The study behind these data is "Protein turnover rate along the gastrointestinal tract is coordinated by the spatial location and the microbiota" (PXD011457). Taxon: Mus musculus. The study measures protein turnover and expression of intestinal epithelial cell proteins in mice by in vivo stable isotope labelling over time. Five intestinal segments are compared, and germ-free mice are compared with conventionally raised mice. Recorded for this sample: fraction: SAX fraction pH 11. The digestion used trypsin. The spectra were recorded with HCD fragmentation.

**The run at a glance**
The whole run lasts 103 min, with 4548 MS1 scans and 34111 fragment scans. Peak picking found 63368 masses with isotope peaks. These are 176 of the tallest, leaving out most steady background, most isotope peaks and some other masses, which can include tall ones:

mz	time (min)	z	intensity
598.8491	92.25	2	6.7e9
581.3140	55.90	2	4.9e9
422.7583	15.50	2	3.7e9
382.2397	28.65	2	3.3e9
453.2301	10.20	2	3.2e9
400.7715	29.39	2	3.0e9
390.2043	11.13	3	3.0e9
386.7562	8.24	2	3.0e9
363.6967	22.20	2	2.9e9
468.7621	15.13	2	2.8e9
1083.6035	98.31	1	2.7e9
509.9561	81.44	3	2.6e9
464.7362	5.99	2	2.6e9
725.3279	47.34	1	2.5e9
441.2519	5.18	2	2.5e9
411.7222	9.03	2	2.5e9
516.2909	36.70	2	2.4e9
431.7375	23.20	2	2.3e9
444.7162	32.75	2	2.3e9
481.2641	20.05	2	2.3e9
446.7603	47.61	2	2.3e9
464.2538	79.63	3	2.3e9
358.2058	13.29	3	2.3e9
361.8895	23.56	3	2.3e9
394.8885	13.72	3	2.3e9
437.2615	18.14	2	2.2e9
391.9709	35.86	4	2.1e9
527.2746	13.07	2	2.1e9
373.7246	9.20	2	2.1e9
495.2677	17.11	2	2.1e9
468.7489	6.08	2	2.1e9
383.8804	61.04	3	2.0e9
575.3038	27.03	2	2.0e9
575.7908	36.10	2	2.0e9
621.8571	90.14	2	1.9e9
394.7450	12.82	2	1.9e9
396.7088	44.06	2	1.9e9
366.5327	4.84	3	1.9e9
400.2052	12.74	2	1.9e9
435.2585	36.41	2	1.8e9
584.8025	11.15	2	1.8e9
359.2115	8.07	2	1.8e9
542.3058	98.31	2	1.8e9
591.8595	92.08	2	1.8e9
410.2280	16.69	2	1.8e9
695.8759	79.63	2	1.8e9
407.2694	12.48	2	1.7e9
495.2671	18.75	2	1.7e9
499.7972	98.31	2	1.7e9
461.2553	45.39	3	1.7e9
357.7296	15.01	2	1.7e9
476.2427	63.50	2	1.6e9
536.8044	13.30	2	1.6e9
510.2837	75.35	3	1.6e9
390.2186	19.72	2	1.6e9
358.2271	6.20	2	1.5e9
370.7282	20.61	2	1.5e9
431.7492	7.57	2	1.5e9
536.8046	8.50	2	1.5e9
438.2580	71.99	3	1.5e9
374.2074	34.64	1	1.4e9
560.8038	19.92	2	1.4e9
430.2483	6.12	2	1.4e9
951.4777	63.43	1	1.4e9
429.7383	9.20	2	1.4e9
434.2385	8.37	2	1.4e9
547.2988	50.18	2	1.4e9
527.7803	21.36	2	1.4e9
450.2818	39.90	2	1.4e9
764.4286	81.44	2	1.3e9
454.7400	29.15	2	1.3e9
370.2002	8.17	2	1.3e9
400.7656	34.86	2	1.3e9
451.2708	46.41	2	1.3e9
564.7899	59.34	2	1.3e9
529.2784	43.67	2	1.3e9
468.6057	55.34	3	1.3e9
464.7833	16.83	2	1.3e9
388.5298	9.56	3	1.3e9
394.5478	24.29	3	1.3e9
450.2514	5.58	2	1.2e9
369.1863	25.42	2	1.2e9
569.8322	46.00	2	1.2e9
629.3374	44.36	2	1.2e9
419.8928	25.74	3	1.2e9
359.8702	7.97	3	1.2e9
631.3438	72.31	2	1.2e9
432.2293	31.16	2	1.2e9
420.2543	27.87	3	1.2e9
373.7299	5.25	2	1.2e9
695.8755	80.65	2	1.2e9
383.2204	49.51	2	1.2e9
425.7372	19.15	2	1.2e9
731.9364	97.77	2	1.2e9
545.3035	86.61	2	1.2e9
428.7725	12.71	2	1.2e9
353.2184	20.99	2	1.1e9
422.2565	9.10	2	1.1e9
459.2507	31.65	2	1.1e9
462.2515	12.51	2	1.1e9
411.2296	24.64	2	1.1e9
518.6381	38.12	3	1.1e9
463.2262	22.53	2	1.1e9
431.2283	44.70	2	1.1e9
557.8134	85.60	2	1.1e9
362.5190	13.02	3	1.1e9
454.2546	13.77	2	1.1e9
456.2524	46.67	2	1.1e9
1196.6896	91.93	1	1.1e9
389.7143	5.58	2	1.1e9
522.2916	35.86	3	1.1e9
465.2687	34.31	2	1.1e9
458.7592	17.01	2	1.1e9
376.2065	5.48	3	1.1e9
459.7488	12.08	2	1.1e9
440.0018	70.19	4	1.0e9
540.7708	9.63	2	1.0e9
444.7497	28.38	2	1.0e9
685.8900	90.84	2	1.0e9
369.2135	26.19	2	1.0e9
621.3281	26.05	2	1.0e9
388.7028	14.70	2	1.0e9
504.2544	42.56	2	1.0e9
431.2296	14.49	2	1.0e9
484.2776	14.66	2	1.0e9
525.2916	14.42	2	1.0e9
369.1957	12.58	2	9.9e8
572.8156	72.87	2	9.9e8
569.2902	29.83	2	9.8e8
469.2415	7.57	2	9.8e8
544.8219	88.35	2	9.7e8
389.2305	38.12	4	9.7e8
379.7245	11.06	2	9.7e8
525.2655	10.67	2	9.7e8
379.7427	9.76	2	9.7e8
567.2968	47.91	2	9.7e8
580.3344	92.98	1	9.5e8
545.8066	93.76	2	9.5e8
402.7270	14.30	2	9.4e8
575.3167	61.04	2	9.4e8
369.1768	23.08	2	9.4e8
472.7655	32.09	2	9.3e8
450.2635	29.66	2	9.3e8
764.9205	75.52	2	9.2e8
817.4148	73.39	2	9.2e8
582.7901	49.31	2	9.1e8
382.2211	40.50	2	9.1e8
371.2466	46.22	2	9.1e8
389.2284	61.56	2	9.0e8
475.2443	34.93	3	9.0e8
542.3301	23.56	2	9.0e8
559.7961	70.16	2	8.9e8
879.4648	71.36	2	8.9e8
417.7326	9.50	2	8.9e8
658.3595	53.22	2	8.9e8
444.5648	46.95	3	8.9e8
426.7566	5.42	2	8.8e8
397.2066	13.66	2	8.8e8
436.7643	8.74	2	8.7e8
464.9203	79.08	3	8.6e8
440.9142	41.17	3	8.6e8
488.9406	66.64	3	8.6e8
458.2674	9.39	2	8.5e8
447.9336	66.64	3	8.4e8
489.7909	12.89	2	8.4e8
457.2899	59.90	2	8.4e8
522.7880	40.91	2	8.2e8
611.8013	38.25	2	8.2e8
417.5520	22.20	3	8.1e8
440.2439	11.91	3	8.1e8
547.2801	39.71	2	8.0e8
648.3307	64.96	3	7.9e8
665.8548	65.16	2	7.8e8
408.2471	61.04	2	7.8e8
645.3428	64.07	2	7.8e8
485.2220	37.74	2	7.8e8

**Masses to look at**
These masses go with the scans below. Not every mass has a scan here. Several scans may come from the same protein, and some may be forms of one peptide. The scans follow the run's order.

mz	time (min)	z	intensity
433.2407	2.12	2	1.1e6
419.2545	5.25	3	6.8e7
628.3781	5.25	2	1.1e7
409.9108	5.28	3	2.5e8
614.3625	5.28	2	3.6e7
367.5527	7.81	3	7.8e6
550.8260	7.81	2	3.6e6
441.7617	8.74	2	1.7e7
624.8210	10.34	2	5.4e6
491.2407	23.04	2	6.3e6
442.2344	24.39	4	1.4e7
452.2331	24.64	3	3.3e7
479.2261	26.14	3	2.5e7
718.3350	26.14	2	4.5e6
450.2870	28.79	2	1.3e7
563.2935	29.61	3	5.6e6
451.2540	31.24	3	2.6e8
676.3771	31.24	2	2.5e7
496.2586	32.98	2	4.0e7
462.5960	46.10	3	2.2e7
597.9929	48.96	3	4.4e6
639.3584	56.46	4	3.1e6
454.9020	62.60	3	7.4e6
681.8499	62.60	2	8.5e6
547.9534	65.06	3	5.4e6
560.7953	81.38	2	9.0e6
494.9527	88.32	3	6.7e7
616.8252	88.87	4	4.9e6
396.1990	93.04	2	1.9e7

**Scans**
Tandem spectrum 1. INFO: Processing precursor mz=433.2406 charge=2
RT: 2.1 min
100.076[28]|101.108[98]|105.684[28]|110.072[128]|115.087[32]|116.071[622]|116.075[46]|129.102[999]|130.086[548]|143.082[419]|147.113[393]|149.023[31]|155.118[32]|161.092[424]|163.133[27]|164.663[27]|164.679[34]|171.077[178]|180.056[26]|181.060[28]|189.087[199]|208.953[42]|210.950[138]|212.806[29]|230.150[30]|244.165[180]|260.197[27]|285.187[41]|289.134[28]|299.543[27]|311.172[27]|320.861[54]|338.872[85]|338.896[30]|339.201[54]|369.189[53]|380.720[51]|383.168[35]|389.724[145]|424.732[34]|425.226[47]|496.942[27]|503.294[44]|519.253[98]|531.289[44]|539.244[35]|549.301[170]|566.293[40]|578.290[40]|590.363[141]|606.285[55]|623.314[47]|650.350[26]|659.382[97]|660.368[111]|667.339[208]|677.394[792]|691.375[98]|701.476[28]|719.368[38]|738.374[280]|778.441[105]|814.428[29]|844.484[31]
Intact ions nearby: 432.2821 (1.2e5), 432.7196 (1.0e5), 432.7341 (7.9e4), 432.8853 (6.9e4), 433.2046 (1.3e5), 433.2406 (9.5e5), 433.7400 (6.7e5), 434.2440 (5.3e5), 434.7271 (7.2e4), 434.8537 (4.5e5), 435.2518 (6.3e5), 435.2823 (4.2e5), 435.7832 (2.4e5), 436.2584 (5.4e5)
Assignments: {"147.113": "y1", "260.197": "y2", "590.363": "y5", "677.394": "y6", "339.201": "y6 2+", "778.441": "y7", "389.724": "y7 2+", "189.087": "b2", "519.253": "b5", "606.285": "b6", "719.368": "b7", "129.102": "y1-H2O", "130.086": "y1-NH3", "659.382": "y6-H2O", "660.368": "y6-NH3", "380.720": "y7-H2O 2+", "171.077": "b2-H2O", "161.092": "a2", "578.290": "a6", "691.375": "a7", "101.108": "imm K"}
Best candidate: STSSRSLK [0.99]
Protein: Shootin-1 (Shtn1, Q8K2Q9)

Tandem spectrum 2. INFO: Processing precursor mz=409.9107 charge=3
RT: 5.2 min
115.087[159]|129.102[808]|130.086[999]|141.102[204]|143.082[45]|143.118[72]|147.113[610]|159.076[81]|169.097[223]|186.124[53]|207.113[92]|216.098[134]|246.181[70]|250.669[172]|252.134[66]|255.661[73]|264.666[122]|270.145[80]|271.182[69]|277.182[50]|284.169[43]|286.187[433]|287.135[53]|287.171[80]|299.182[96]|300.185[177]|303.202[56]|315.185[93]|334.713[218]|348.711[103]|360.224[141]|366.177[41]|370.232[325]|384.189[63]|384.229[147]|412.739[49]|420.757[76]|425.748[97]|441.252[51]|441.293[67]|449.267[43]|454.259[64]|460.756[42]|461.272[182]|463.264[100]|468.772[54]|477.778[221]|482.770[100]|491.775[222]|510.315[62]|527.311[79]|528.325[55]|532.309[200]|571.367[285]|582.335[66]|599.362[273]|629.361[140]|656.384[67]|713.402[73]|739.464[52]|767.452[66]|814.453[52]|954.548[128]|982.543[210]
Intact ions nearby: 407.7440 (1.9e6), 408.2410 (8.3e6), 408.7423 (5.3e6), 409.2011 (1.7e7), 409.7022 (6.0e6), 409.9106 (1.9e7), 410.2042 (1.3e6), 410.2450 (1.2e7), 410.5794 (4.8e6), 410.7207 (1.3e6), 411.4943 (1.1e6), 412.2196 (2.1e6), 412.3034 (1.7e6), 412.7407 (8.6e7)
Assignments: {"147.113": "y1", "246.181": "y2", "303.202": "y3", "360.224": "y4", "461.272": "y5", "532.309": "y6", "629.361": "y7", "315.185": "y7 2+", "143.082": "b2", "299.182": "b3", "441.293": "b4", "528.325": "b5", "264.666": "b5 2+", "599.362": "b6", "300.185": "b6 2+", "348.711": "b7 2+", "767.452": "b8", "384.229": "b8 2+", "463.264": "b10 2+", "982.543": "b11", "491.775": "b11 2+", "129.102": "y1-H2O", "130.086": "y1-NH3", "510.315": "b5-H2O", "255.661": "b5-H2O 2+", "582.335": "b6-NH3", "425.748": "b9-H2O 2+", "454.259": "b10-H2O 2+", "482.770": "b11-H2O 2+", "115.087": "a2", "571.367": "a6", "954.548": "a11", "141.102": "int AP-CO", "159.076": "int SA", "169.097": "int AP", "216.098": "int TGG", "252.134": "int PAT-H2O", "270.145": "int PAT", "287.135": "int ATGG", "384.189": "int PATGG"}
Best candidate: AARK[Methyl]SAPATGGVK [0.85]
Protein: Histone H3.1 (H3c1, P68433) (or a close relative)

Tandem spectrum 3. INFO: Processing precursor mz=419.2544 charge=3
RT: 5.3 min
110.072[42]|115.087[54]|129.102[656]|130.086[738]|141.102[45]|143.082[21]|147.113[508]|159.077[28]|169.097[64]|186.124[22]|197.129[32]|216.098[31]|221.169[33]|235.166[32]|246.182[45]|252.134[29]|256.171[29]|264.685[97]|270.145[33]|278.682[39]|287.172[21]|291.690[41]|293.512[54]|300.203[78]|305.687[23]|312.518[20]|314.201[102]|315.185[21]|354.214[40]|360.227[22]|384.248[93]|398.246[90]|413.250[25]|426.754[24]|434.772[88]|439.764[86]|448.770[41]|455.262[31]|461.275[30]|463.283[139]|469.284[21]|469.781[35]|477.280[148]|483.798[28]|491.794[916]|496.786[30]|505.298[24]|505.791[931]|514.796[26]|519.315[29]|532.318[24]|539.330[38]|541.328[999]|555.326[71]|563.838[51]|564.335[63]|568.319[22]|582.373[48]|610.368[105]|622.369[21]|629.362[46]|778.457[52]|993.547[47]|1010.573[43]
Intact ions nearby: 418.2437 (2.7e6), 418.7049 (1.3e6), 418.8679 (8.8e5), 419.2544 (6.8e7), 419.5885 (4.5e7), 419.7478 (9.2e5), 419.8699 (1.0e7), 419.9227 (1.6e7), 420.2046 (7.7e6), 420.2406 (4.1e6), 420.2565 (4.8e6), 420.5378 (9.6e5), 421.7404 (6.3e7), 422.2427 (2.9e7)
Against scan 2, the neutral mass is about 28.03 Da heavier. The peaks in common include scan 2's b2, y1, y2, y4, y5, y7 and y7 2+. Moved by the same mass, divided by the ion's charge: scan 2's b5 2+ to 278.682, b6 2+ to 314.201, b8 2+ to 398.246, b10 2+ to 477.280, b11 to 1010.573.
Assignments: {"147.113": "y1", "246.182": "y2", "360.227": "y4", "461.275": "y5", "629.362": "y7", "315.185": "y7 2+", "143.082": "b2", "235.166": "b4 2+", "278.682": "b5 2+", "314.201": "b6 2+", "398.246": "b8 2+", "448.770": "b9 2+", "477.280": "b10 2+", "1010.573": "b11", "505.791": "b11 2+", "555.326": "b12 2+", "129.102": "y1-H2O", "130.086": "y1-NH3", "539.330": "b5-NH3", "610.368": "b6-NH3", "305.687": "b6-NH3 2+", "354.214": "b7-NH3 2+", "778.457": "b8-NH3", "439.764": "b9-H2O 2+", "993.547": "b11-NH3", "496.786": "b11-H2O 2+", "115.087": "a2", "413.250": "parent-H2O 3+", "141.102": "int AP-CO", "159.077": "int SA", "169.097": "int AP", "216.098": "int TGG", "252.134": "int PAT-H2O", "270.145": "int PAT"}
Best candidate: AARK[Trimethyl]SAPATGGVK [0.85]
Protein: Histone H3.1 (H3c1, P68433) (or a close relative)

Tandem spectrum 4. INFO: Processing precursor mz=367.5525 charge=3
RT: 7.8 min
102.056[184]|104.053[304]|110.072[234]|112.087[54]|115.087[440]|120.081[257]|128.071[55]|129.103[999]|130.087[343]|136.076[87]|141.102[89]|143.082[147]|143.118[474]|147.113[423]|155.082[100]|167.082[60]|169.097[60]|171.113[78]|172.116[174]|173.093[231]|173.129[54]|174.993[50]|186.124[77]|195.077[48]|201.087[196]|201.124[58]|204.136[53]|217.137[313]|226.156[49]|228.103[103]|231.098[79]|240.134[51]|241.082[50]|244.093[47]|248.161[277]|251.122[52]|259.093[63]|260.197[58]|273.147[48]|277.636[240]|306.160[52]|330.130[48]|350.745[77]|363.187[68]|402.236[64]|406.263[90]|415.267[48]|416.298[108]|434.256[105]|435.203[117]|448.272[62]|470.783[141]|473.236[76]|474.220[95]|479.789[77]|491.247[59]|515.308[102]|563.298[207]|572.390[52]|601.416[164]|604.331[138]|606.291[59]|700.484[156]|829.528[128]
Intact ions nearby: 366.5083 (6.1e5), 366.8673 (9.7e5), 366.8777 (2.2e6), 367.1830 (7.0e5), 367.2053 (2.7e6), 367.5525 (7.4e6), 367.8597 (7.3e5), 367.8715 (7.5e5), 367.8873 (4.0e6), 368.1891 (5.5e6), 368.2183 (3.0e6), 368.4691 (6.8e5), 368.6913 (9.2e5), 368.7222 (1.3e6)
Assignments: {"147.113": "y1", "260.197": "y2", "416.298": "y3", "601.416": "y4", "700.484": "y5", "350.745": "y5 2+", "829.528": "y6", "415.267": "y6 2+", "479.789": "y7 2+", "515.308": "y8 2+", "143.082": "b2", "129.103": "y1-H2O", "130.087": "y1-NH3", "406.263": "y6-H2O 2+", "470.783": "y7-H2O 2+", "115.087": "a2", "330.130": "int AEE", "102.056": "imm E", "112.087": "imm R-NH3"}
Best candidate: AAEEVK[Carbamidomethyl]RLK [0.90]
Protein: Acyl-CoA-binding protein (Dbi, P31786)

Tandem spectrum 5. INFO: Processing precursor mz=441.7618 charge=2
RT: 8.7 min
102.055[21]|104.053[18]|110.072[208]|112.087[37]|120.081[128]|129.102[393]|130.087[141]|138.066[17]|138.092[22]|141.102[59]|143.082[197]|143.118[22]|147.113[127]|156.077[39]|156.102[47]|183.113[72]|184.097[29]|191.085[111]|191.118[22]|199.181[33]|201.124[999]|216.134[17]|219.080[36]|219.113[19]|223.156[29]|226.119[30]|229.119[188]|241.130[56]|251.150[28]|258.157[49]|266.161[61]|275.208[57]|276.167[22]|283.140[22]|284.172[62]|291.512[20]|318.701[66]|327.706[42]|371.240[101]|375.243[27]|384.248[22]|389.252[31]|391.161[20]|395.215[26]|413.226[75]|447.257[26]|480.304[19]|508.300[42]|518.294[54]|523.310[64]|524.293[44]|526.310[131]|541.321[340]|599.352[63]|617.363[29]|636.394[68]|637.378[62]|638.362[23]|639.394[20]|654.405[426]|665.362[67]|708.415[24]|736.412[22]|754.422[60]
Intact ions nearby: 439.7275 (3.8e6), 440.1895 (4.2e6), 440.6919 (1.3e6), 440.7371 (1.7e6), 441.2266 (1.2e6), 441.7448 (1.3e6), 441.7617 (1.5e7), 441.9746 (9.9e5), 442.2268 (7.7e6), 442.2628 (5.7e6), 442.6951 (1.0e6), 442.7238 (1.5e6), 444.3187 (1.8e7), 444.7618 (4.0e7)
Assignments: {"147.113": "y1", "284.172": "y2", "541.321": "y4", "654.405": "y5", "327.706": "y5 2+", "384.248": "y6 2+", "229.119": "b2", "599.352": "b5", "736.412": "b6", "129.102": "y1-H2O", "130.087": "y1-NH3", "266.161": "y2-H2O", "523.310": "y4-H2O", "524.293": "y4-NH3", "636.394": "y5-H2O", "637.378": "y5-NH3", "318.701": "y5-H2O 2+", "375.243": "y6-H2O 2+", "201.124": "a2", "708.415": "a6", "258.157": "int TR", "371.240": "int LTR", "395.215": "int TRH", "508.300": "int LTRH", "110.072": "imm H", "112.087": "imm R-NH3"}
Best candidate: DLLTRHK [0.99]
Protein: Calcium-binding protein 39 (Cab39, Q06138) (or a close relative)

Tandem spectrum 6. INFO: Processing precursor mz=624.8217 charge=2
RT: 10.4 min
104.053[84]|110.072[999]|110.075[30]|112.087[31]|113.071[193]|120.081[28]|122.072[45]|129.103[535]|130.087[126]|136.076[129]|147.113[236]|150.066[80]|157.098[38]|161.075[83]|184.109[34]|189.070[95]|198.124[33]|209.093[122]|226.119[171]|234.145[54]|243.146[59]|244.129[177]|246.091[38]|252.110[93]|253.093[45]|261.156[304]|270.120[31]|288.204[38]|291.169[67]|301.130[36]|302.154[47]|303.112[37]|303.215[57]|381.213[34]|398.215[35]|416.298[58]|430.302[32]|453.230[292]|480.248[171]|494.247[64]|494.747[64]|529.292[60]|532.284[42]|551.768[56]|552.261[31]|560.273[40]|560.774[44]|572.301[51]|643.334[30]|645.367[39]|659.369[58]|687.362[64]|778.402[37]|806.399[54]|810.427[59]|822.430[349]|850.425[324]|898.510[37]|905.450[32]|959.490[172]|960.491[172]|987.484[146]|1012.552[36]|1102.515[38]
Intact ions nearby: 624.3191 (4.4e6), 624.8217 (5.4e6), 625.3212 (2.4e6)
Assignments: {"147.113": "y1", "261.156": "y2", "398.215": "y3", "189.070": "b2", "302.154": "b3", "529.292": "b5", "687.362": "b7", "850.425": "b8", "987.484": "b9", "494.247": "b9 2+", "129.103": "y1-H2O", "130.087": "y1-NH3", "243.146": "y2-H2O", "244.129": "y2-NH3", "161.075": "a2", "659.369": "a7", "822.430": "a8", "959.490": "a9", "252.110": "int HN", "301.130": "int YH", "104.053": "imm M", "110.072": "imm H", "112.087": "imm R-NH3", "136.076": "imm Y", "494.747": "b9 2+ isotope", "960.491": "a9 isotope"}
Best candidate: GMLARGTYHNK at M+1 [0.99]
Protein: Rho GDP-dissociation inhibitor 2 (Arhgdib, Q61599)

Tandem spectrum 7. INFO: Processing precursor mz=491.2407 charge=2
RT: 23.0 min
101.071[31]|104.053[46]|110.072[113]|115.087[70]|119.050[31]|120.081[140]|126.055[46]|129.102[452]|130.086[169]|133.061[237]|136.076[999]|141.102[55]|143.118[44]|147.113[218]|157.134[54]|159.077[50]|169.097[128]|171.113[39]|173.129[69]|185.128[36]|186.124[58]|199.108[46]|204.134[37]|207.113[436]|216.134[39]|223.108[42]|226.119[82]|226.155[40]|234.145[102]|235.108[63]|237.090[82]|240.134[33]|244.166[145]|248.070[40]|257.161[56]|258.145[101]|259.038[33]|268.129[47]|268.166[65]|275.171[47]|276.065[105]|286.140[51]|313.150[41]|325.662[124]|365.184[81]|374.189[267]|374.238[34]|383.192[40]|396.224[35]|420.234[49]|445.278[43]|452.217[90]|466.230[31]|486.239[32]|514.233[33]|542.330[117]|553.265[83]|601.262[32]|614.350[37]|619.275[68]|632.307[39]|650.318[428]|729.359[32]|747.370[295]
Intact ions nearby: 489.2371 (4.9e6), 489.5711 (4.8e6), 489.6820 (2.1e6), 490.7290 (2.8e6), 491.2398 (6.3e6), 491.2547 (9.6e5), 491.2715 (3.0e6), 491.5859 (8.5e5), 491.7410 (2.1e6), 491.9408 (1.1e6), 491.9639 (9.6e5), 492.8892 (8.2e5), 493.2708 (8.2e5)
Assignments: {"147.113": "y1", "234.145": "y2", "365.184": "y3", "452.217": "y4", "553.265": "y5", "650.318": "y6", "325.662": "y6 2+", "747.370": "y7", "374.189": "y7 2+", "235.108": "b2", "129.102": "y1-H2O", "130.086": "y1-NH3", "216.134": "y2-H2O", "268.129": "y5-H2O 2+", "632.307": "y6-H2O", "729.359": "y7-H2O", "207.113": "a2", "171.113": "int PT-CO", "199.108": "int PT", "286.140": "int PTS", "383.192": "int PPTS", "514.233": "int PPTSM", "601.262": "int PPTSMS", "104.053": "imm M", "136.076": "imm Y"}
Best candidate: AYPPTSMSK [0.99]
Protein: NAD(P)H-hydrate epimerase (Naxe, Q8K4Z3)

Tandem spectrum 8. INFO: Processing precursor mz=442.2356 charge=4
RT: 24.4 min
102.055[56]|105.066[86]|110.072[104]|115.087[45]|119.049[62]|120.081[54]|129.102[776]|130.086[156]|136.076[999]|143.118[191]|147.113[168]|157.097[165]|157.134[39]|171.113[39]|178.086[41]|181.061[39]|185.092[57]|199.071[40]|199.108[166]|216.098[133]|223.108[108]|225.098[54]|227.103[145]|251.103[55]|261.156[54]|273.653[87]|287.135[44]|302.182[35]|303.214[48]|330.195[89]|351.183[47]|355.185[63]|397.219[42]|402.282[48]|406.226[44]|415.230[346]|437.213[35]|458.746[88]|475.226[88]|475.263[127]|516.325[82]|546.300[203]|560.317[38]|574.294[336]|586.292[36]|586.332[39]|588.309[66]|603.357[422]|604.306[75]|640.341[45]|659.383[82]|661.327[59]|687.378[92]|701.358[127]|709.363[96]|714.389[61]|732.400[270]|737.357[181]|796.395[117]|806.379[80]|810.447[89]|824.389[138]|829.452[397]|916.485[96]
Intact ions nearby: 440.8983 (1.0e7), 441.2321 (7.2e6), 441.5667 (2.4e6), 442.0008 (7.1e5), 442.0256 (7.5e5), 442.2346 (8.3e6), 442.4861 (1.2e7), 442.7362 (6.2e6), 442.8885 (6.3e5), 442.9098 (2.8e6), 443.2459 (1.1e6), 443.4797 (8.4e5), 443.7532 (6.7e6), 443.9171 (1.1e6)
Assignments: {"147.113": "y1", "303.214": "y2", "402.282": "y3", "516.325": "y4", "603.357": "y5", "302.182": "y5 2+", "732.400": "y6", "829.452": "y7", "415.230": "y7 2+", "916.485": "y8", "458.746": "y8 2+", "171.113": "b2", "588.309": "b6", "687.378": "b7", "129.102": "y1-H2O", "130.086": "y1-NH3", "586.332": "y5-NH3", "714.389": "y6-H2O", "406.226": "y7-H2O 2+", "397.219": "b4-NH3", "143.118": "a2", "560.317": "a6", "659.383": "a7", "157.097": "int SP-CO", "185.092": "int SP", "199.108": "int PE-CO", "223.108": "int YS-CO", "227.103": "int PE", "251.103": "int YS", "102.055": "imm E", "136.076": "imm Y"}
Best candidate: IGSRSSVYSPESNVRK [0.99]
Protein: Inositol hexakisphosphate and diphosphoinositol-pentakisphosphate kinase 2 (Ppip5k2, Q6ZQB6)

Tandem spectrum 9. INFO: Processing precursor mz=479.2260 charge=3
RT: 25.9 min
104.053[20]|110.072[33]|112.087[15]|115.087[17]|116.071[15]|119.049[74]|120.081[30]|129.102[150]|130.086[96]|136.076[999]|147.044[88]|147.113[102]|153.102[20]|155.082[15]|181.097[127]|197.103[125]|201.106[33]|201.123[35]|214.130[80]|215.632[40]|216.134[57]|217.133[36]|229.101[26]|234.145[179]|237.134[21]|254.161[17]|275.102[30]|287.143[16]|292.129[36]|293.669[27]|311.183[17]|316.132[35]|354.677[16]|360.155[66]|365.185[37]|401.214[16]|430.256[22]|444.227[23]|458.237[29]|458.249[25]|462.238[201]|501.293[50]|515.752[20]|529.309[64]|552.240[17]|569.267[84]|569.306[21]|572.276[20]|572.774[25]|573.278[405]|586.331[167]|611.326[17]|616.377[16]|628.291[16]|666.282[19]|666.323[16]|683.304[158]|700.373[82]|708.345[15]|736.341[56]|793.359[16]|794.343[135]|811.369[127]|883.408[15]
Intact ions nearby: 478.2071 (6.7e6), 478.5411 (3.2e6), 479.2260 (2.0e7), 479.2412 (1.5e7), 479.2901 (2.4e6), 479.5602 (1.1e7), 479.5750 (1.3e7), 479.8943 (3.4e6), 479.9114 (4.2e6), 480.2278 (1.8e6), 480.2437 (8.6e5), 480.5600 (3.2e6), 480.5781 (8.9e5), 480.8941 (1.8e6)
Assignments: {"147.113": "y1", "234.145": "y2", "365.185": "y3", "462.238": "y4", "515.752": "y9 2+", "572.774": "y10 2+", "292.129": "b2", "129.102": "y1-H2O", "130.086": "y1-NH3", "216.134": "y2-H2O", "444.227": "y4-H2O", "628.291": "y11-NH3 2+", "275.102": "b2-NH3", "316.132": "int PMS", "569.267": "int PREAD", "666.323": "int PREADP", "104.053": "imm M", "112.087": "imm R-NH3", "136.076": "imm Y"}
Best candidate: YQNPREADPMSK [0.99]
Protein: Synaptobrevin homolog YKT6 (Ykt6, Q9CQW1)
Probably co-isolated: GRPFDYNGPREK, charge 3, m/z 479.24; its peaks: b2 214.130, b3 311.183, b4 458.249, y4 529.309, b5 573.278, y5 586.331, y6 700.373, b6 736.341

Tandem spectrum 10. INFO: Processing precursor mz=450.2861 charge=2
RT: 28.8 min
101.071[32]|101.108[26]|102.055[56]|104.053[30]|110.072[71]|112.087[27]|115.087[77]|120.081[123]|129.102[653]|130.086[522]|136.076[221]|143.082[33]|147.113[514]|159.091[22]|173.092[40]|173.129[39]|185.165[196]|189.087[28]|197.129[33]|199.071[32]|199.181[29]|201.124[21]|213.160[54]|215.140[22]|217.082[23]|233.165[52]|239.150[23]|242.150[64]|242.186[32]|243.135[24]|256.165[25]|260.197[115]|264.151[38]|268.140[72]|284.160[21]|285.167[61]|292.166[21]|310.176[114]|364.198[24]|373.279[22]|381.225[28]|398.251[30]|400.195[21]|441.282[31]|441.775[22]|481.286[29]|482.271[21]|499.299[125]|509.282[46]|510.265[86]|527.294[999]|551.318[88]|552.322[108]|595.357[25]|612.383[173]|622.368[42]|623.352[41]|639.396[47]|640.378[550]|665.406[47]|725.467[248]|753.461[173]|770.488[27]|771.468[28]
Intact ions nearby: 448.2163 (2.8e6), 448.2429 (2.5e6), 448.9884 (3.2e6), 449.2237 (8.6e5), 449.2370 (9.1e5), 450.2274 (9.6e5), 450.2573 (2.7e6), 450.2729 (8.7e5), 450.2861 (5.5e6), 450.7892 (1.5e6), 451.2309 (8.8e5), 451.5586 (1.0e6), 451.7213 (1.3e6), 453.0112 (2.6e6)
Assignments: {"147.113": "y1", "260.197": "y2", "373.279": "y3", "285.167": "b2", "398.251": "b3", "527.294": "b4", "264.151": "b4 2+", "640.378": "b5", "753.461": "b6", "129.102": "y1-H2O", "130.086": "y1-NH3", "242.186": "y2-H2O", "268.140": "b2-NH3", "381.225": "b3-NH3", "509.282": "b4-H2O", "510.265": "b4-NH3", "622.368": "b5-H2O", "623.352": "b5-NH3", "101.071": "a1", "499.299": "a4", "612.383": "a5", "725.467": "a6", "441.282": "parent-H2O 2+", "441.775": "parent-NH3 2+", "215.140": "int LE-CO", "243.135": "int LE", "101.108": "imm K", "102.055": "imm E", "112.087": "imm R-NH3"}
Best candidate: QRLEILK [0.90]; or QRLELLK [0.10]
I/L variants: identical fragment masses.
Protein: von Willebrand factor A domain-containing protein 8 (Vwa8, Q8CC88) (or a close relative)

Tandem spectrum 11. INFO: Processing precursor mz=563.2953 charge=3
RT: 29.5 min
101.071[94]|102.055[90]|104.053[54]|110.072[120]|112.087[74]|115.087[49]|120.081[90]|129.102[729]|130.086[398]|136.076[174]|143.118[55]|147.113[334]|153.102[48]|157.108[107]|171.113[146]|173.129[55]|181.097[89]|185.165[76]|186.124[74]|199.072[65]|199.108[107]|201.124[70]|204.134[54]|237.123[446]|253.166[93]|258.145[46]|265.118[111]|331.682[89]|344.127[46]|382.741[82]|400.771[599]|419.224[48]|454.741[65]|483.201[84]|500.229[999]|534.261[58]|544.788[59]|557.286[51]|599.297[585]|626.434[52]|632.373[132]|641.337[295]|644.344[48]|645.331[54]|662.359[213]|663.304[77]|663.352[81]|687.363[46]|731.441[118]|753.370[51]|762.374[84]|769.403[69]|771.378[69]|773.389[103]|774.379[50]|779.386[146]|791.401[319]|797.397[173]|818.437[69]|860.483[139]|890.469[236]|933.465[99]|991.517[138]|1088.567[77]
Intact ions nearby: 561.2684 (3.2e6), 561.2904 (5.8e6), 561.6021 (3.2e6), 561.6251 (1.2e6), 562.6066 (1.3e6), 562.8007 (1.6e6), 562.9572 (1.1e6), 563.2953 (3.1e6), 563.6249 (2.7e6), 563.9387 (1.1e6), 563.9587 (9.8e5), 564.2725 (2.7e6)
Assignments: {"147.113": "y1", "204.134": "y2", "419.224": "y5", "662.359": "y7", "331.682": "y7 2+", "791.401": "y8", "890.469": "y9", "991.517": "y10", "1088.567": "y11", "544.788": "y11 2+", "500.229": "b4", "599.297": "b5", "797.397": "b7", "129.102": "y1-H2O", "130.086": "y1-NH3", "186.124": "y2-H2O", "644.344": "y7-H2O", "645.331": "y7-NH3", "773.389": "y8-H2O", "774.379": "y8-NH3", "483.201": "b4-NH3", "779.386": "b7-H2O", "762.374": "b15-NH3 2+", "769.403": "a7", "557.286": "parent-NH3 3+", "171.113": "int PT-CO", "173.129": "int TV-CO", "181.097": "int PT-H2O", "199.108": "int PT", "201.124": "int TV", "344.127": "int PMD", "102.055": "imm E", "104.053": "imm M", "112.087": "imm R-NH3"}
Best candidate: RPMDVPTVESRAGSGK at M+1 [0.90]
Protein: Capping protein-inhibiting regulator of actin dynamics (Cracd, Q5PR69)

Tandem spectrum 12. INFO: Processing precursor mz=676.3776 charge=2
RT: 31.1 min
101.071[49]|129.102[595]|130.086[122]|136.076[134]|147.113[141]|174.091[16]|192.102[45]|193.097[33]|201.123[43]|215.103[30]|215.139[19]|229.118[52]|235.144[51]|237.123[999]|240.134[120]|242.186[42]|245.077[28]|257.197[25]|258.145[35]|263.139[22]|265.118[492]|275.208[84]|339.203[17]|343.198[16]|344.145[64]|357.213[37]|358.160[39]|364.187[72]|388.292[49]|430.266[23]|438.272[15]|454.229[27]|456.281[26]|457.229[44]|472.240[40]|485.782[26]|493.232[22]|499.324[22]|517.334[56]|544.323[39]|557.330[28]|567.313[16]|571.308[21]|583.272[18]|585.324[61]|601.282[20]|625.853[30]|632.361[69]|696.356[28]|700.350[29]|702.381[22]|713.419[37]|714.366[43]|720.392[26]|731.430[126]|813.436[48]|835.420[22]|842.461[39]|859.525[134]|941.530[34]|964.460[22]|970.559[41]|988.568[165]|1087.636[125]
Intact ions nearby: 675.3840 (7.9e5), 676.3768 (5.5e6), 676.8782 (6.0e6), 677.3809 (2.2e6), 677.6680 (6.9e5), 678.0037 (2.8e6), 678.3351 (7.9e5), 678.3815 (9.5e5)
Assignments: {"147.113": "y1", "275.208": "y2", "388.292": "y3", "517.334": "y4", "632.361": "y5", "731.430": "y6", "859.525": "y7", "430.266": "y7 2+", "988.568": "y8", "1087.636": "y9", "544.323": "y9 2+", "625.853": "y10 2+", "265.118": "b2", "364.187": "b3", "493.232": "b4", "720.392": "b6", "835.420": "b7", "964.460": "b8", "129.102": "y1-H2O", "130.086": "y1-NH3", "257.197": "y2-H2O", "499.324": "y4-H2O", "713.419": "y6-H2O", "357.213": "y6-H2O 2+", "970.559": "y8-H2O", "485.782": "y8-H2O 2+", "702.381": "b6-H2O", "237.123": "a2", "201.123": "int VE-CO", "215.103": "int VD", "229.118": "int VE", "235.144": "int YV-CO", "240.134": "int EK-H2O", "242.186": "int LK", "245.077": "int DE", "258.145": "int EK", "263.139": "int YV", "343.198": "int KVD", "344.145": "int VDE", "358.160": "int DEL", "456.281": "int VEKV", "457.229": "int VDEL", "472.240": "int EKVD", "136.076": "imm Y"}
Best candidate: TYVEKVDELKK [0.99]
Protein: Acyl-CoA-binding protein (Dbi, P31786)

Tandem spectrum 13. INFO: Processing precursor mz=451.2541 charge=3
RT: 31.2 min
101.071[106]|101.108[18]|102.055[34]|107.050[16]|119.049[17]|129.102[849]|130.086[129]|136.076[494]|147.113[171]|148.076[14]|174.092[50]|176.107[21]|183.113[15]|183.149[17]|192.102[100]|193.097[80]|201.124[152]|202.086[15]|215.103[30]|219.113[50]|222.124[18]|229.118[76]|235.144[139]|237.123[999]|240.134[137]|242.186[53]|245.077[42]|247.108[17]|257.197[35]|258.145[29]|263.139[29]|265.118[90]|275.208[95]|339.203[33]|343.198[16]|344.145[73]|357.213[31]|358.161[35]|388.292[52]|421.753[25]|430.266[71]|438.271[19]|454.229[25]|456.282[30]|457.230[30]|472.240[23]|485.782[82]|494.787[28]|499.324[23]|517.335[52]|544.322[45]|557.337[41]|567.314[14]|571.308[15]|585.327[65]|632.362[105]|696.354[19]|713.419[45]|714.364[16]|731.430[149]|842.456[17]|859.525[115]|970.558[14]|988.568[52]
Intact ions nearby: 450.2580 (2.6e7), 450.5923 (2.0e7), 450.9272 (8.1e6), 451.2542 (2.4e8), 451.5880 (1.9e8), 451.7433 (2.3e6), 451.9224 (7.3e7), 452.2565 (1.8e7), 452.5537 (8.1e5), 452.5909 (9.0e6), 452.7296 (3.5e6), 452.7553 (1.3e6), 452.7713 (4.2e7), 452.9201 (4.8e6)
Same neutral mass as scan 12, at another charge and at about the same time. Recurring here: that scan's y3, y4, y5, y6, y7, y7 2+, y8 and y9 2+.
Assignments: {"147.113": "y1", "275.208": "y2", "388.292": "y3", "517.335": "y4", "632.362": "y5", "731.430": "y6", "859.525": "y7", "430.266": "y7 2+", "988.568": "y8", "494.787": "y8 2+", "544.322": "y9 2+", "265.118": "b2", "129.102": "y1-H2O", "130.086": "y1-NH3", "257.197": "y2-H2O", "499.324": "y4-H2O", "713.419": "y6-H2O", "357.213": "y6-H2O 2+", "421.753": "y7-NH3 2+", "970.558": "y8-H2O", "485.782": "y8-H2O 2+", "247.108": "b2-H2O", "237.123": "a2", "201.124": "int VE-CO", "215.103": "int VD", "229.118": "int VE", "235.144": "int YV-CO", "240.134": "int EK-H2O", "242.186": "int LK", "245.077": "int DE", "258.145": "int EK", "263.139": "int YV", "343.198": "int KVD", "344.145": "int VDE", "358.161": "int DEL", "456.282": "int VEKV", "457.230": "int VDEL", "472.240": "int EKVD", "101.108": "imm K", "102.055": "imm E", "136.076": "imm Y"}
Best candidate: TYVEKVDELKK [0.99]
Protein: Acyl-CoA-binding protein (Dbi, P31786)

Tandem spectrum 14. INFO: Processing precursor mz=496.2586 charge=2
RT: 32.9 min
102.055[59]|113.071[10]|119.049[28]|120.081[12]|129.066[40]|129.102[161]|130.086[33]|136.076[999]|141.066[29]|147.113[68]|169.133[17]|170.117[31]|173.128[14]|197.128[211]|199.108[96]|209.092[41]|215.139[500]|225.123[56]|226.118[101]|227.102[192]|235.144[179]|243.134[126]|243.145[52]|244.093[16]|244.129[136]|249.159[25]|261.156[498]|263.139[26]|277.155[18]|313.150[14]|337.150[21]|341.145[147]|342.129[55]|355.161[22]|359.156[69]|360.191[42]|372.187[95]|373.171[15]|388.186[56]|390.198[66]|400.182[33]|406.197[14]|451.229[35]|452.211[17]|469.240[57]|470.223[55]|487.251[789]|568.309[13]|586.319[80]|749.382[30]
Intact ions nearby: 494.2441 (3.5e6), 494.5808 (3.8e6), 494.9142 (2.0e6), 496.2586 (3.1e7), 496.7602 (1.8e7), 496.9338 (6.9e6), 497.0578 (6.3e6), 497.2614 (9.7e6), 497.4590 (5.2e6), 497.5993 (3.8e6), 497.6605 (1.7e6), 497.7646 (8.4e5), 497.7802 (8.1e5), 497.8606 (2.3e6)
Assignments: {"147.113": "y1", "261.156": "y2", "390.198": "y3", "487.251": "y4", "244.129": "y4 2+", "586.319": "y5", "749.382": "y6", "243.134": "b2", "406.197": "b3", "129.102": "y1-H2O", "130.086": "y1-NH3", "243.145": "y2-H2O", "372.187": "y3-H2O", "373.171": "y3-NH3", "469.240": "y4-H2O", "470.223": "y4-NH3", "568.309": "y5-H2O", "225.123": "b2-H2O", "388.186": "b3-H2O", "102.055": "a1", "215.139": "a2", "169.133": "int VP-CO", "197.128": "int VP", "199.108": "int PE-CO", "209.092": "int PE-H2O", "227.102": "int PE", "235.144": "int YV-CO", "244.093": "int EN", "249.159": "int LY-CO", "263.139": "int YV", "277.155": "int LY", "341.145": "int PEN", "360.191": "int YVP", "136.076": "imm Y"}
Best candidate: ELYVPENK [0.99]
Protein: Bifunctional 3'-phosphoadenosine 5'-phosphosulfate synthase 1 (Papss1, Q60967)

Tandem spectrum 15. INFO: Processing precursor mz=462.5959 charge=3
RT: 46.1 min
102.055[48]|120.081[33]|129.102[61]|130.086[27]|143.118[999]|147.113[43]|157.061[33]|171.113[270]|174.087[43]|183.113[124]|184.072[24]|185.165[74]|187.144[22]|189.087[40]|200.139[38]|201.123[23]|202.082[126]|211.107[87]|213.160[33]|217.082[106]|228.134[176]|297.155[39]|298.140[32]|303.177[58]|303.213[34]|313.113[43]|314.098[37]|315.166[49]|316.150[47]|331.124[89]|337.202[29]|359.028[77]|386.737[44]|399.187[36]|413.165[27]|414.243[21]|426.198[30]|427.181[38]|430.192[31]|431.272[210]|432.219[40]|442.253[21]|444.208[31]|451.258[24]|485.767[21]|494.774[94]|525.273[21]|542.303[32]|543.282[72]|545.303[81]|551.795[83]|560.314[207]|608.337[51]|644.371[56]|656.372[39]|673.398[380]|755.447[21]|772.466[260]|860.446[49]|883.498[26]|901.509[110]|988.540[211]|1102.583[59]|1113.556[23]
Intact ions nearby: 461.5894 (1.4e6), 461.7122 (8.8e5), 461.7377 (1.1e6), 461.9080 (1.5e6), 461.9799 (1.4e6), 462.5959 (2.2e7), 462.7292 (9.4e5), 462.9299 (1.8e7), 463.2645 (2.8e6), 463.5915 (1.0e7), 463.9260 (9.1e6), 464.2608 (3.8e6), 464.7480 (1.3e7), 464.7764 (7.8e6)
Assignments: {"147.113": "y1", "303.213": "y2", "431.272": "y3", "560.314": "y4", "673.398": "y5", "337.202": "y5 2+", "772.466": "y6", "386.737": "y6 2+", "901.509": "y7", "451.258": "y7 2+", "988.540": "y8", "494.774": "y8 2+", "1102.583": "y9", "551.795": "y9 2+", "608.337": "y10 2+", "171.113": "b2", "129.102": "y1-H2O", "130.086": "y1-NH3", "414.243": "y3-NH3", "542.303": "y4-H2O", "543.282": "y4-NH3", "656.372": "y5-NH3", "883.498": "y7-H2O", "442.253": "y7-H2O 2+", "485.767": "y8-H2O 2+", "143.118": "a2", "174.087": "int NS-CO", "184.072": "int NS-H2O", "185.165": "int VL-CO", "189.087": "int SE-CO", "200.139": "int LN-CO", "202.082": "int NS", "213.160": "int VL", "217.082": "int SE", "228.134": "int LN", "297.155": "int LNS-H2O", "298.140": "int SEV-H2O", "313.113": "int NSE-H2O", "315.166": "int LNS", "316.150": "int SEV", "331.124": "int NSE", "430.192": "int NSEV", "444.208": "int LNSE", "102.055": "imm E"}
Best candidate: AVLNSEVLEQRK [0.99]
Protein: Shootin-1 (Shtn1, Q8K2Q9)

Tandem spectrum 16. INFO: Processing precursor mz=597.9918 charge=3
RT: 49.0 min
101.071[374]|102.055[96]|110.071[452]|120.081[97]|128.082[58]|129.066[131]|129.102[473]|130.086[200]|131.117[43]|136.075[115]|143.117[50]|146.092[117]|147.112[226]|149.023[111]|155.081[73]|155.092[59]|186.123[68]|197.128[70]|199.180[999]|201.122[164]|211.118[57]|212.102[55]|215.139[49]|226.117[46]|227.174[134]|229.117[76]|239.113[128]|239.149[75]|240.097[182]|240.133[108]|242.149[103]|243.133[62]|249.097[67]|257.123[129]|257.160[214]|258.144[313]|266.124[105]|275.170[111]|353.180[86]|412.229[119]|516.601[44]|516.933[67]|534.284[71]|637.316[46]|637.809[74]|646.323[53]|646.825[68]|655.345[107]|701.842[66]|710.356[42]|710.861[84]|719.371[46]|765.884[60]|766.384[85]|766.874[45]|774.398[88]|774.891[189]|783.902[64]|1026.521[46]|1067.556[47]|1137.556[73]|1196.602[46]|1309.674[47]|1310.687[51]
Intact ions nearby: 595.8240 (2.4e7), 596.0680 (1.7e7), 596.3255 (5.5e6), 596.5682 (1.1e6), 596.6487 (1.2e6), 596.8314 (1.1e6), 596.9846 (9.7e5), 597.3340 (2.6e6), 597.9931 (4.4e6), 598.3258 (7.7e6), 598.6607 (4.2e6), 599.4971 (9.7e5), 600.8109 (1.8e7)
Assignments: {"147.112": "y1", "275.170": "y2", "412.229": "y3", "1067.556": "y8", "534.284": "y8 2+", "1196.602": "y9", "1309.674": "y10", "655.345": "y10 2+", "719.371": "y11 2+", "227.174": "b2", "129.102": "y1-H2O", "130.086": "y1-NH3", "257.160": "y2-H2O", "258.144": "y2-NH3", "646.825": "y10-NH3 2+", "710.861": "y11-NH3 2+", "774.398": "y12-H2O 2+", "774.891": "y12-NH3 2+", "199.180": "a2", "215.139": "int LE-CO", "242.149": "int IQ", "243.133": "int LE", "257.123": "int QQ", "266.124": "int QH", "101.071": "imm Q", "102.055": "imm E", "110.071": "imm H", "1310.687": "y10 isotope"}
Best candidate: LIQQLEEERIQHQK [0.90]
Protein: Shootin-1 (Shtn1, Q8K2Q9)

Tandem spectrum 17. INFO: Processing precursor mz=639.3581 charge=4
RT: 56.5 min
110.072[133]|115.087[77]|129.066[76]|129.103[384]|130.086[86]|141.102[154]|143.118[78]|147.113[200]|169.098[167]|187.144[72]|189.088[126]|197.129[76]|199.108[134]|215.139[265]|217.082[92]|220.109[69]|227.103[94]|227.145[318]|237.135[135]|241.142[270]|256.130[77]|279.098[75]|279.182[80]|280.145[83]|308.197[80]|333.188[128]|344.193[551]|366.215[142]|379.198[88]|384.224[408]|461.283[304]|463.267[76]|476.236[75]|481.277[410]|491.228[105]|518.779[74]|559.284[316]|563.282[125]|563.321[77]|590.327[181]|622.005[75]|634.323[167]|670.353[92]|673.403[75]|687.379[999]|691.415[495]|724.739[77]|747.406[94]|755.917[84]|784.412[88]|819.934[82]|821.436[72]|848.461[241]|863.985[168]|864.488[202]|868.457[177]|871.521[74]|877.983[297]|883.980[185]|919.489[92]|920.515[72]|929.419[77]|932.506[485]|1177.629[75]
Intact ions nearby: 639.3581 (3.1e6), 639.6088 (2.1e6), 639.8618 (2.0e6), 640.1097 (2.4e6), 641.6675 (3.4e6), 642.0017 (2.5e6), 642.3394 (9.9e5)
Assignments: {"147.113": "y1", "461.283": "y4", "590.327": "y5", "687.379": "y6", "344.193": "y6 2+", "755.917": "y13 2+", "848.461": "y15 2+", "883.980": "y16 2+", "932.506": "y17 2+", "622.005": "y17 3+", "384.224": "b4", "481.277": "b5", "241.142": "b5 2+", "691.415": "b7", "821.436": "b16 2+", "877.983": "b17 2+", "129.103": "y1-H2O", "130.086": "y1-NH3", "670.353": "y6-NH3", "747.406": "y13-NH3 2+", "279.182": "b3-H2O", "366.215": "b4-H2O", "463.267": "b5-H2O", "673.403": "b7-H2O", "129.066": "int AG", "141.102": "int PA-CO", "169.098": "int PA", "199.108": "int PE-CO", "227.103": "int PE", "256.130": "int PAS", "308.197": "int PPL", "563.321": "int PASPPL"}
Best candidate: KPASPPLPAGQQERPSLIPETGRK [0.99]
Protein: Capping protein-inhibiting regulator of actin dynamics (Cracd, Q5PR69)

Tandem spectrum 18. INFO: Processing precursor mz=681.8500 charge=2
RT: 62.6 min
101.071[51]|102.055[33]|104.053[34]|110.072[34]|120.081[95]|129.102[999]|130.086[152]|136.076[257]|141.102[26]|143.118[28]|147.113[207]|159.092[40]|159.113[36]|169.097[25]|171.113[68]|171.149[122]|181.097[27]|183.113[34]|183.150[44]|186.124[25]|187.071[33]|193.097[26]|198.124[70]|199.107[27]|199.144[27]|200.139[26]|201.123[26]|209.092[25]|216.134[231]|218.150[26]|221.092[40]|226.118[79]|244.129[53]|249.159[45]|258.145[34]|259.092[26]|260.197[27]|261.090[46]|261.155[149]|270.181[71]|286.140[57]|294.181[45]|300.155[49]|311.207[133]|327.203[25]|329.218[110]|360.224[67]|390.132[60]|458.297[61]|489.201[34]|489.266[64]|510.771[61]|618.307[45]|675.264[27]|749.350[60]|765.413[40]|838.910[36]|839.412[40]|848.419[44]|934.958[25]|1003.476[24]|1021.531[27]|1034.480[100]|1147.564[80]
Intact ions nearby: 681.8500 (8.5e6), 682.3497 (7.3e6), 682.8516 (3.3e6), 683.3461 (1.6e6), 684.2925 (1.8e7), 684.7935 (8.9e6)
Assignments: {"147.113": "y1", "261.155": "y2", "360.224": "y3", "489.266": "y4", "618.307": "y5", "749.350": "y6", "848.419": "y7", "1034.480": "y9", "1147.564": "y10", "216.134": "b2", "329.218": "b3", "1003.476": "b9", "129.102": "y1-H2O", "130.086": "y1-NH3", "244.129": "y2-NH3", "198.124": "b2-H2O", "199.107": "b2-NH3", "311.207": "b3-H2O", "286.140": "int GEV", "300.155": "int LGE", "390.132": "int MEE", "489.201": "int EVME", "102.055": "imm E", "104.053": "imm M"}
Best candidate: SKLGEVMEEVNK [0.99]
Protein: Shootin-1 (Shtn1, Q8K2Q9)

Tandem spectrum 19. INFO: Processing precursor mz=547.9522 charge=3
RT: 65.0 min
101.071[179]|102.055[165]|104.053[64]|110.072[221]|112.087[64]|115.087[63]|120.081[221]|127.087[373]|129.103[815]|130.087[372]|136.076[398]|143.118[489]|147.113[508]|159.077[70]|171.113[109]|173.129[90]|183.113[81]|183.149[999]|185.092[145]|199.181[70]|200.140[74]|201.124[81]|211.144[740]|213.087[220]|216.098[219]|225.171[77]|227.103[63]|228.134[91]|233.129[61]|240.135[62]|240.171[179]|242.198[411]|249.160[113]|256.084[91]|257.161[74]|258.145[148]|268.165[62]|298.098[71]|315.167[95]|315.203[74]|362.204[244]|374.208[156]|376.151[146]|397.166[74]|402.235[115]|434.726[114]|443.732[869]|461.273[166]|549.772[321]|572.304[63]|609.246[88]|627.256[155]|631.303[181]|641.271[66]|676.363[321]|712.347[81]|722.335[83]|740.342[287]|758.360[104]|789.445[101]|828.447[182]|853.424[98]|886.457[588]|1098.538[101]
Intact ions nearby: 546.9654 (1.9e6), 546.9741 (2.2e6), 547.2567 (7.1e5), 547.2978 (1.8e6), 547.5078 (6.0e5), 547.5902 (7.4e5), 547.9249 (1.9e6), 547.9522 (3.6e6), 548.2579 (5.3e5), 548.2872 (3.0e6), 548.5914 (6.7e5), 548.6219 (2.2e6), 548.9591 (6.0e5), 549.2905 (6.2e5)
Assignments: {"147.113": "y1", "402.235": "y4", "886.457": "y8", "443.732": "y8 2+", "1098.538": "y10", "549.772": "y10 2+", "631.303": "y11 2+", "171.113": "b2", "268.165": "b3", "129.103": "y1-H2O", "130.087": "y1-NH3", "228.134": "y5-H2O 2+", "434.726": "y8-H2O 2+", "143.118": "a2", "240.171": "a3", "374.208": "int PLY", "376.151": "int YPD", "112.087": "imm R-NH3", "136.076": "imm Y"}
Best candidate: GLPLYPDPC[Carbamidomethyl]RAPGTK [0.99]
Protein: AP2 associated kinase 1 (Aak1, A0A571BEI2)

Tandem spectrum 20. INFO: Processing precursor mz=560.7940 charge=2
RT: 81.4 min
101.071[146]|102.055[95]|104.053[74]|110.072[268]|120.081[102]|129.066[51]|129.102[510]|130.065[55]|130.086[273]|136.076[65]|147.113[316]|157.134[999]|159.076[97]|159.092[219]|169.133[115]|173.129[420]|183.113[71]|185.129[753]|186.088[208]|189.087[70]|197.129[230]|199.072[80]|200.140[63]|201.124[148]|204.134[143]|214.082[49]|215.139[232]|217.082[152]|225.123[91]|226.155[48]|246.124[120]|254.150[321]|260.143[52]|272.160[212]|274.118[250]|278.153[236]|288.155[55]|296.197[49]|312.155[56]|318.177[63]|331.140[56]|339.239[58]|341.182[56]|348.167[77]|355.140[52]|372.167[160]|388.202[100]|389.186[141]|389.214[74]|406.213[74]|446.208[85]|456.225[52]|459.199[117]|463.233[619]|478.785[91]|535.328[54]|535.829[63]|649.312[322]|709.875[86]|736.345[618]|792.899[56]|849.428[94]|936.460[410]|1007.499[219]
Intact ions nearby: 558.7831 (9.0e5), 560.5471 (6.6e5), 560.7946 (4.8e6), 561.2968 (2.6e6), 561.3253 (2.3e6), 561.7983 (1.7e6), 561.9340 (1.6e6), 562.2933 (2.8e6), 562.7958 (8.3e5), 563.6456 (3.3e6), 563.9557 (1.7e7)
Assignments: {"147.113": "y1", "278.153": "y2", "406.213": "y3", "463.233": "y4", "649.312": "y5", "736.345": "y6", "849.428": "y7", "936.460": "y8", "1007.499": "y9", "185.129": "b2", "272.160": "b3", "129.102": "y1-H2O", "130.086": "y1-NH3", "260.143": "y2-H2O", "388.202": "y3-H2O", "389.186": "y3-NH3", "446.208": "y4-NH3", "254.150": "b3-H2O", "157.134": "a2", "159.076": "int AS", "173.129": "int SL-CO", "183.113": "int SL-H2O", "186.088": "int GQ", "201.124": "int SL", "246.124": "int SW-CO", "274.118": "int SW", "288.155": "int SLS", "331.140": "int SWG", "372.167": "int WGQ", "459.199": "int SWGQ", "101.071": "imm Q", "104.053": "imm M", "159.092": "imm W"}
Best candidate: IASLSWGQMK [0.99]
Protein: Mth938 domain-containing protein (Aamdc, Q8R0P4)

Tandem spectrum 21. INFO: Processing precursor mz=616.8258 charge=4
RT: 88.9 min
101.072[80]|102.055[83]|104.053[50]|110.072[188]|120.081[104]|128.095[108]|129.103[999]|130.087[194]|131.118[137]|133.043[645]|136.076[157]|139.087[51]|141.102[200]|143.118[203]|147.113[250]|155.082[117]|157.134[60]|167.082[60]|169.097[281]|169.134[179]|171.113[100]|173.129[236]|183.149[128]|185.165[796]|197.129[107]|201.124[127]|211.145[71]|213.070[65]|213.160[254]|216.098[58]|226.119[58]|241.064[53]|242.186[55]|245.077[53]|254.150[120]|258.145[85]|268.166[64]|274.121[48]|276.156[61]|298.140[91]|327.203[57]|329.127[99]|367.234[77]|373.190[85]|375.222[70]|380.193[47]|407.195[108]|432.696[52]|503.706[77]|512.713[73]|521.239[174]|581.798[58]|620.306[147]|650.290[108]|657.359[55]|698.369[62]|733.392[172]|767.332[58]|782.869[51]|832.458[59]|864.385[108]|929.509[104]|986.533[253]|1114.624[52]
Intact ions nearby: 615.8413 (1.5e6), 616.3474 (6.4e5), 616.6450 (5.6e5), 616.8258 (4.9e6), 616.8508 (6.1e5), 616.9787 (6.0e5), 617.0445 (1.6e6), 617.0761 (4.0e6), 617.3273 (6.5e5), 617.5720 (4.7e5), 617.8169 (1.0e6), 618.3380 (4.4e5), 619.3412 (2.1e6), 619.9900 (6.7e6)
Assignments: {"147.113": "y1", "276.156": "y2", "407.195": "y3", "521.239": "y4", "620.306": "y5", "733.392": "y6", "832.458": "y7", "929.509": "y8", "986.533": "y9", "1114.624": "y10", "213.160": "b2", "373.190": "b3", "129.103": "y1-H2O", "130.087": "y1-NH3", "258.145": "y2-H2O", "185.165": "a2", "254.150": "int GPV", "298.140": "int PAE", "327.203": "int LVN", "329.127": "int C[Carbamidomethyl]PA", "367.234": "int GPVL", "650.290": "int PAETNH", "102.055": "imm E", "104.053": "imm M", "110.072": "imm H", "133.043": "imm C(cam)"}
Best candidate: VLC[Carbamidomethyl]PAETNHVDIKGPVLVNMEK at M+1 [0.98]
Protein: von Willebrand factor A domain-containing protein 8 (Vwa8, Q8CC88)

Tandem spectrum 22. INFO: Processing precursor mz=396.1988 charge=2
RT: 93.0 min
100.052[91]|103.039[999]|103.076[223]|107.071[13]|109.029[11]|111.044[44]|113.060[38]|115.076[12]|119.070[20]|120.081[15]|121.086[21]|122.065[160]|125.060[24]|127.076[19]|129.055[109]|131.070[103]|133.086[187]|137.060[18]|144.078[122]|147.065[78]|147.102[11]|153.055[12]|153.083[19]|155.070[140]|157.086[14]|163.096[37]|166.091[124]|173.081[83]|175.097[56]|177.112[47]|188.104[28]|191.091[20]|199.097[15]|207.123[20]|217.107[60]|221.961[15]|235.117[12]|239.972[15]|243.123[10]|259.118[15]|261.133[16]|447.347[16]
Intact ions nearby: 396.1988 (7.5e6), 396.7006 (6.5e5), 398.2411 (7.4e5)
Assignments: nothing assigned
Best candidate: no reliable match

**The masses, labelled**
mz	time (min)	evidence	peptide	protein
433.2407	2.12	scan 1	STSSRSLK	Shtn1
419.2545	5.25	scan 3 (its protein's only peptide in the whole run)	AARK[Trimethyl]SAPATGGVK	H3c1 (or a close relative) (rests on one peptide)
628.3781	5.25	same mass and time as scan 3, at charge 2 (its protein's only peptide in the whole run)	AARK[Trimethyl]SAPATGGVK	H3c1 (or a close relative) (rests on one peptide)
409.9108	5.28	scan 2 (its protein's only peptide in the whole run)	AARK[Methyl]SAPATGGVK	H3c1 (or a close relative) (rests on one peptide)
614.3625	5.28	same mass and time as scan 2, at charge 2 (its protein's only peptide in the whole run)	AARK[Methyl]SAPATGGVK	H3c1 (or a close relative) (rests on one peptide)
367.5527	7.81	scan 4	AAEEVK[Carbamidomethyl]RLK	Dbi
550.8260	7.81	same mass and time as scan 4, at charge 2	AAEEVK[Carbamidomethyl]RLK	Dbi
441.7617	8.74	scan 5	DLLTRHK	Cab39 (or a close relative)
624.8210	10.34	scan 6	GMLARGTYHNK at M+1	Arhgdib
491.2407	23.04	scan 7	AYPPTSMSK	Naxe
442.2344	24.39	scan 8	IGSRSSVYSPESNVRK	Ppip5k2
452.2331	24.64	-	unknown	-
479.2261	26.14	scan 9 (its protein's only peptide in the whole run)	YQNPREADPMSK	Ykt6 (rests on one peptide)
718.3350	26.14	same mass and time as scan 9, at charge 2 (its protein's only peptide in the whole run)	YQNPREADPMSK	Ykt6 (rests on one peptide)
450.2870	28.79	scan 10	QRLEILK	Vwa8 (or a close relative)
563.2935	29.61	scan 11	RPMDVPTVESRAGSGK at M+1	Cracd
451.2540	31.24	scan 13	TYVEKVDELKK	Dbi
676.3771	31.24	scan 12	TYVEKVDELKK	Dbi
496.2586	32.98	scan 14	ELYVPENK	Papss1
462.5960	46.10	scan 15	AVLNSEVLEQRK	Shtn1
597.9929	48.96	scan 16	LIQQLEEERIQHQK	Shtn1
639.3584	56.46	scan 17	KPASPPLPAGQQERPSLIPETGRK	Cracd
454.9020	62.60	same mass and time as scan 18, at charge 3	SKLGEVMEEVNK	Shtn1
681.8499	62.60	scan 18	SKLGEVMEEVNK	Shtn1
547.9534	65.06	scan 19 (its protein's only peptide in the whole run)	GLPLYPDPC[Carbamidomethyl]RAPGTK	Aak1 (rests on one peptide)
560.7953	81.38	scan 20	IASLSWGQMK	Aamdc
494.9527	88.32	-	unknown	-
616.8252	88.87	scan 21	VLC[Carbamidomethyl]PAETNHVDIKGPVLVNMEK at M+1	Vwa8
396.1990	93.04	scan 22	unknown	-

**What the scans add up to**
- Scans 1, 15, 16 and 18: 4 peptides of Shootin-1 (Shtn1, Q8K2Q9). These scans cover residues 170-181, 187-198, 272-285 and 459-466 of its 631 residues.
- Scans 4, 12 and 13: 2 peptides of Acyl-CoA-binding protein (Dbi, P31786). These scans cover residues 9-17 and 73-83 of its 87 residues.
- Scans 10 and 21: 2 peptides of von Willebrand factor A domain-containing protein 8 (Vwa8, Q8CC88). These scans cover residues 1062-1083 and 1784-1790 of its 1905 residues. 1 of the peptides could also come from a close relative.
- Scans 11 and 17: 2 peptides of Capping protein-inhibiting regulator of actin dynamics (Cracd, Q5PR69). These scans cover residues 708-723 and 1097-1120 of its 1291 residues.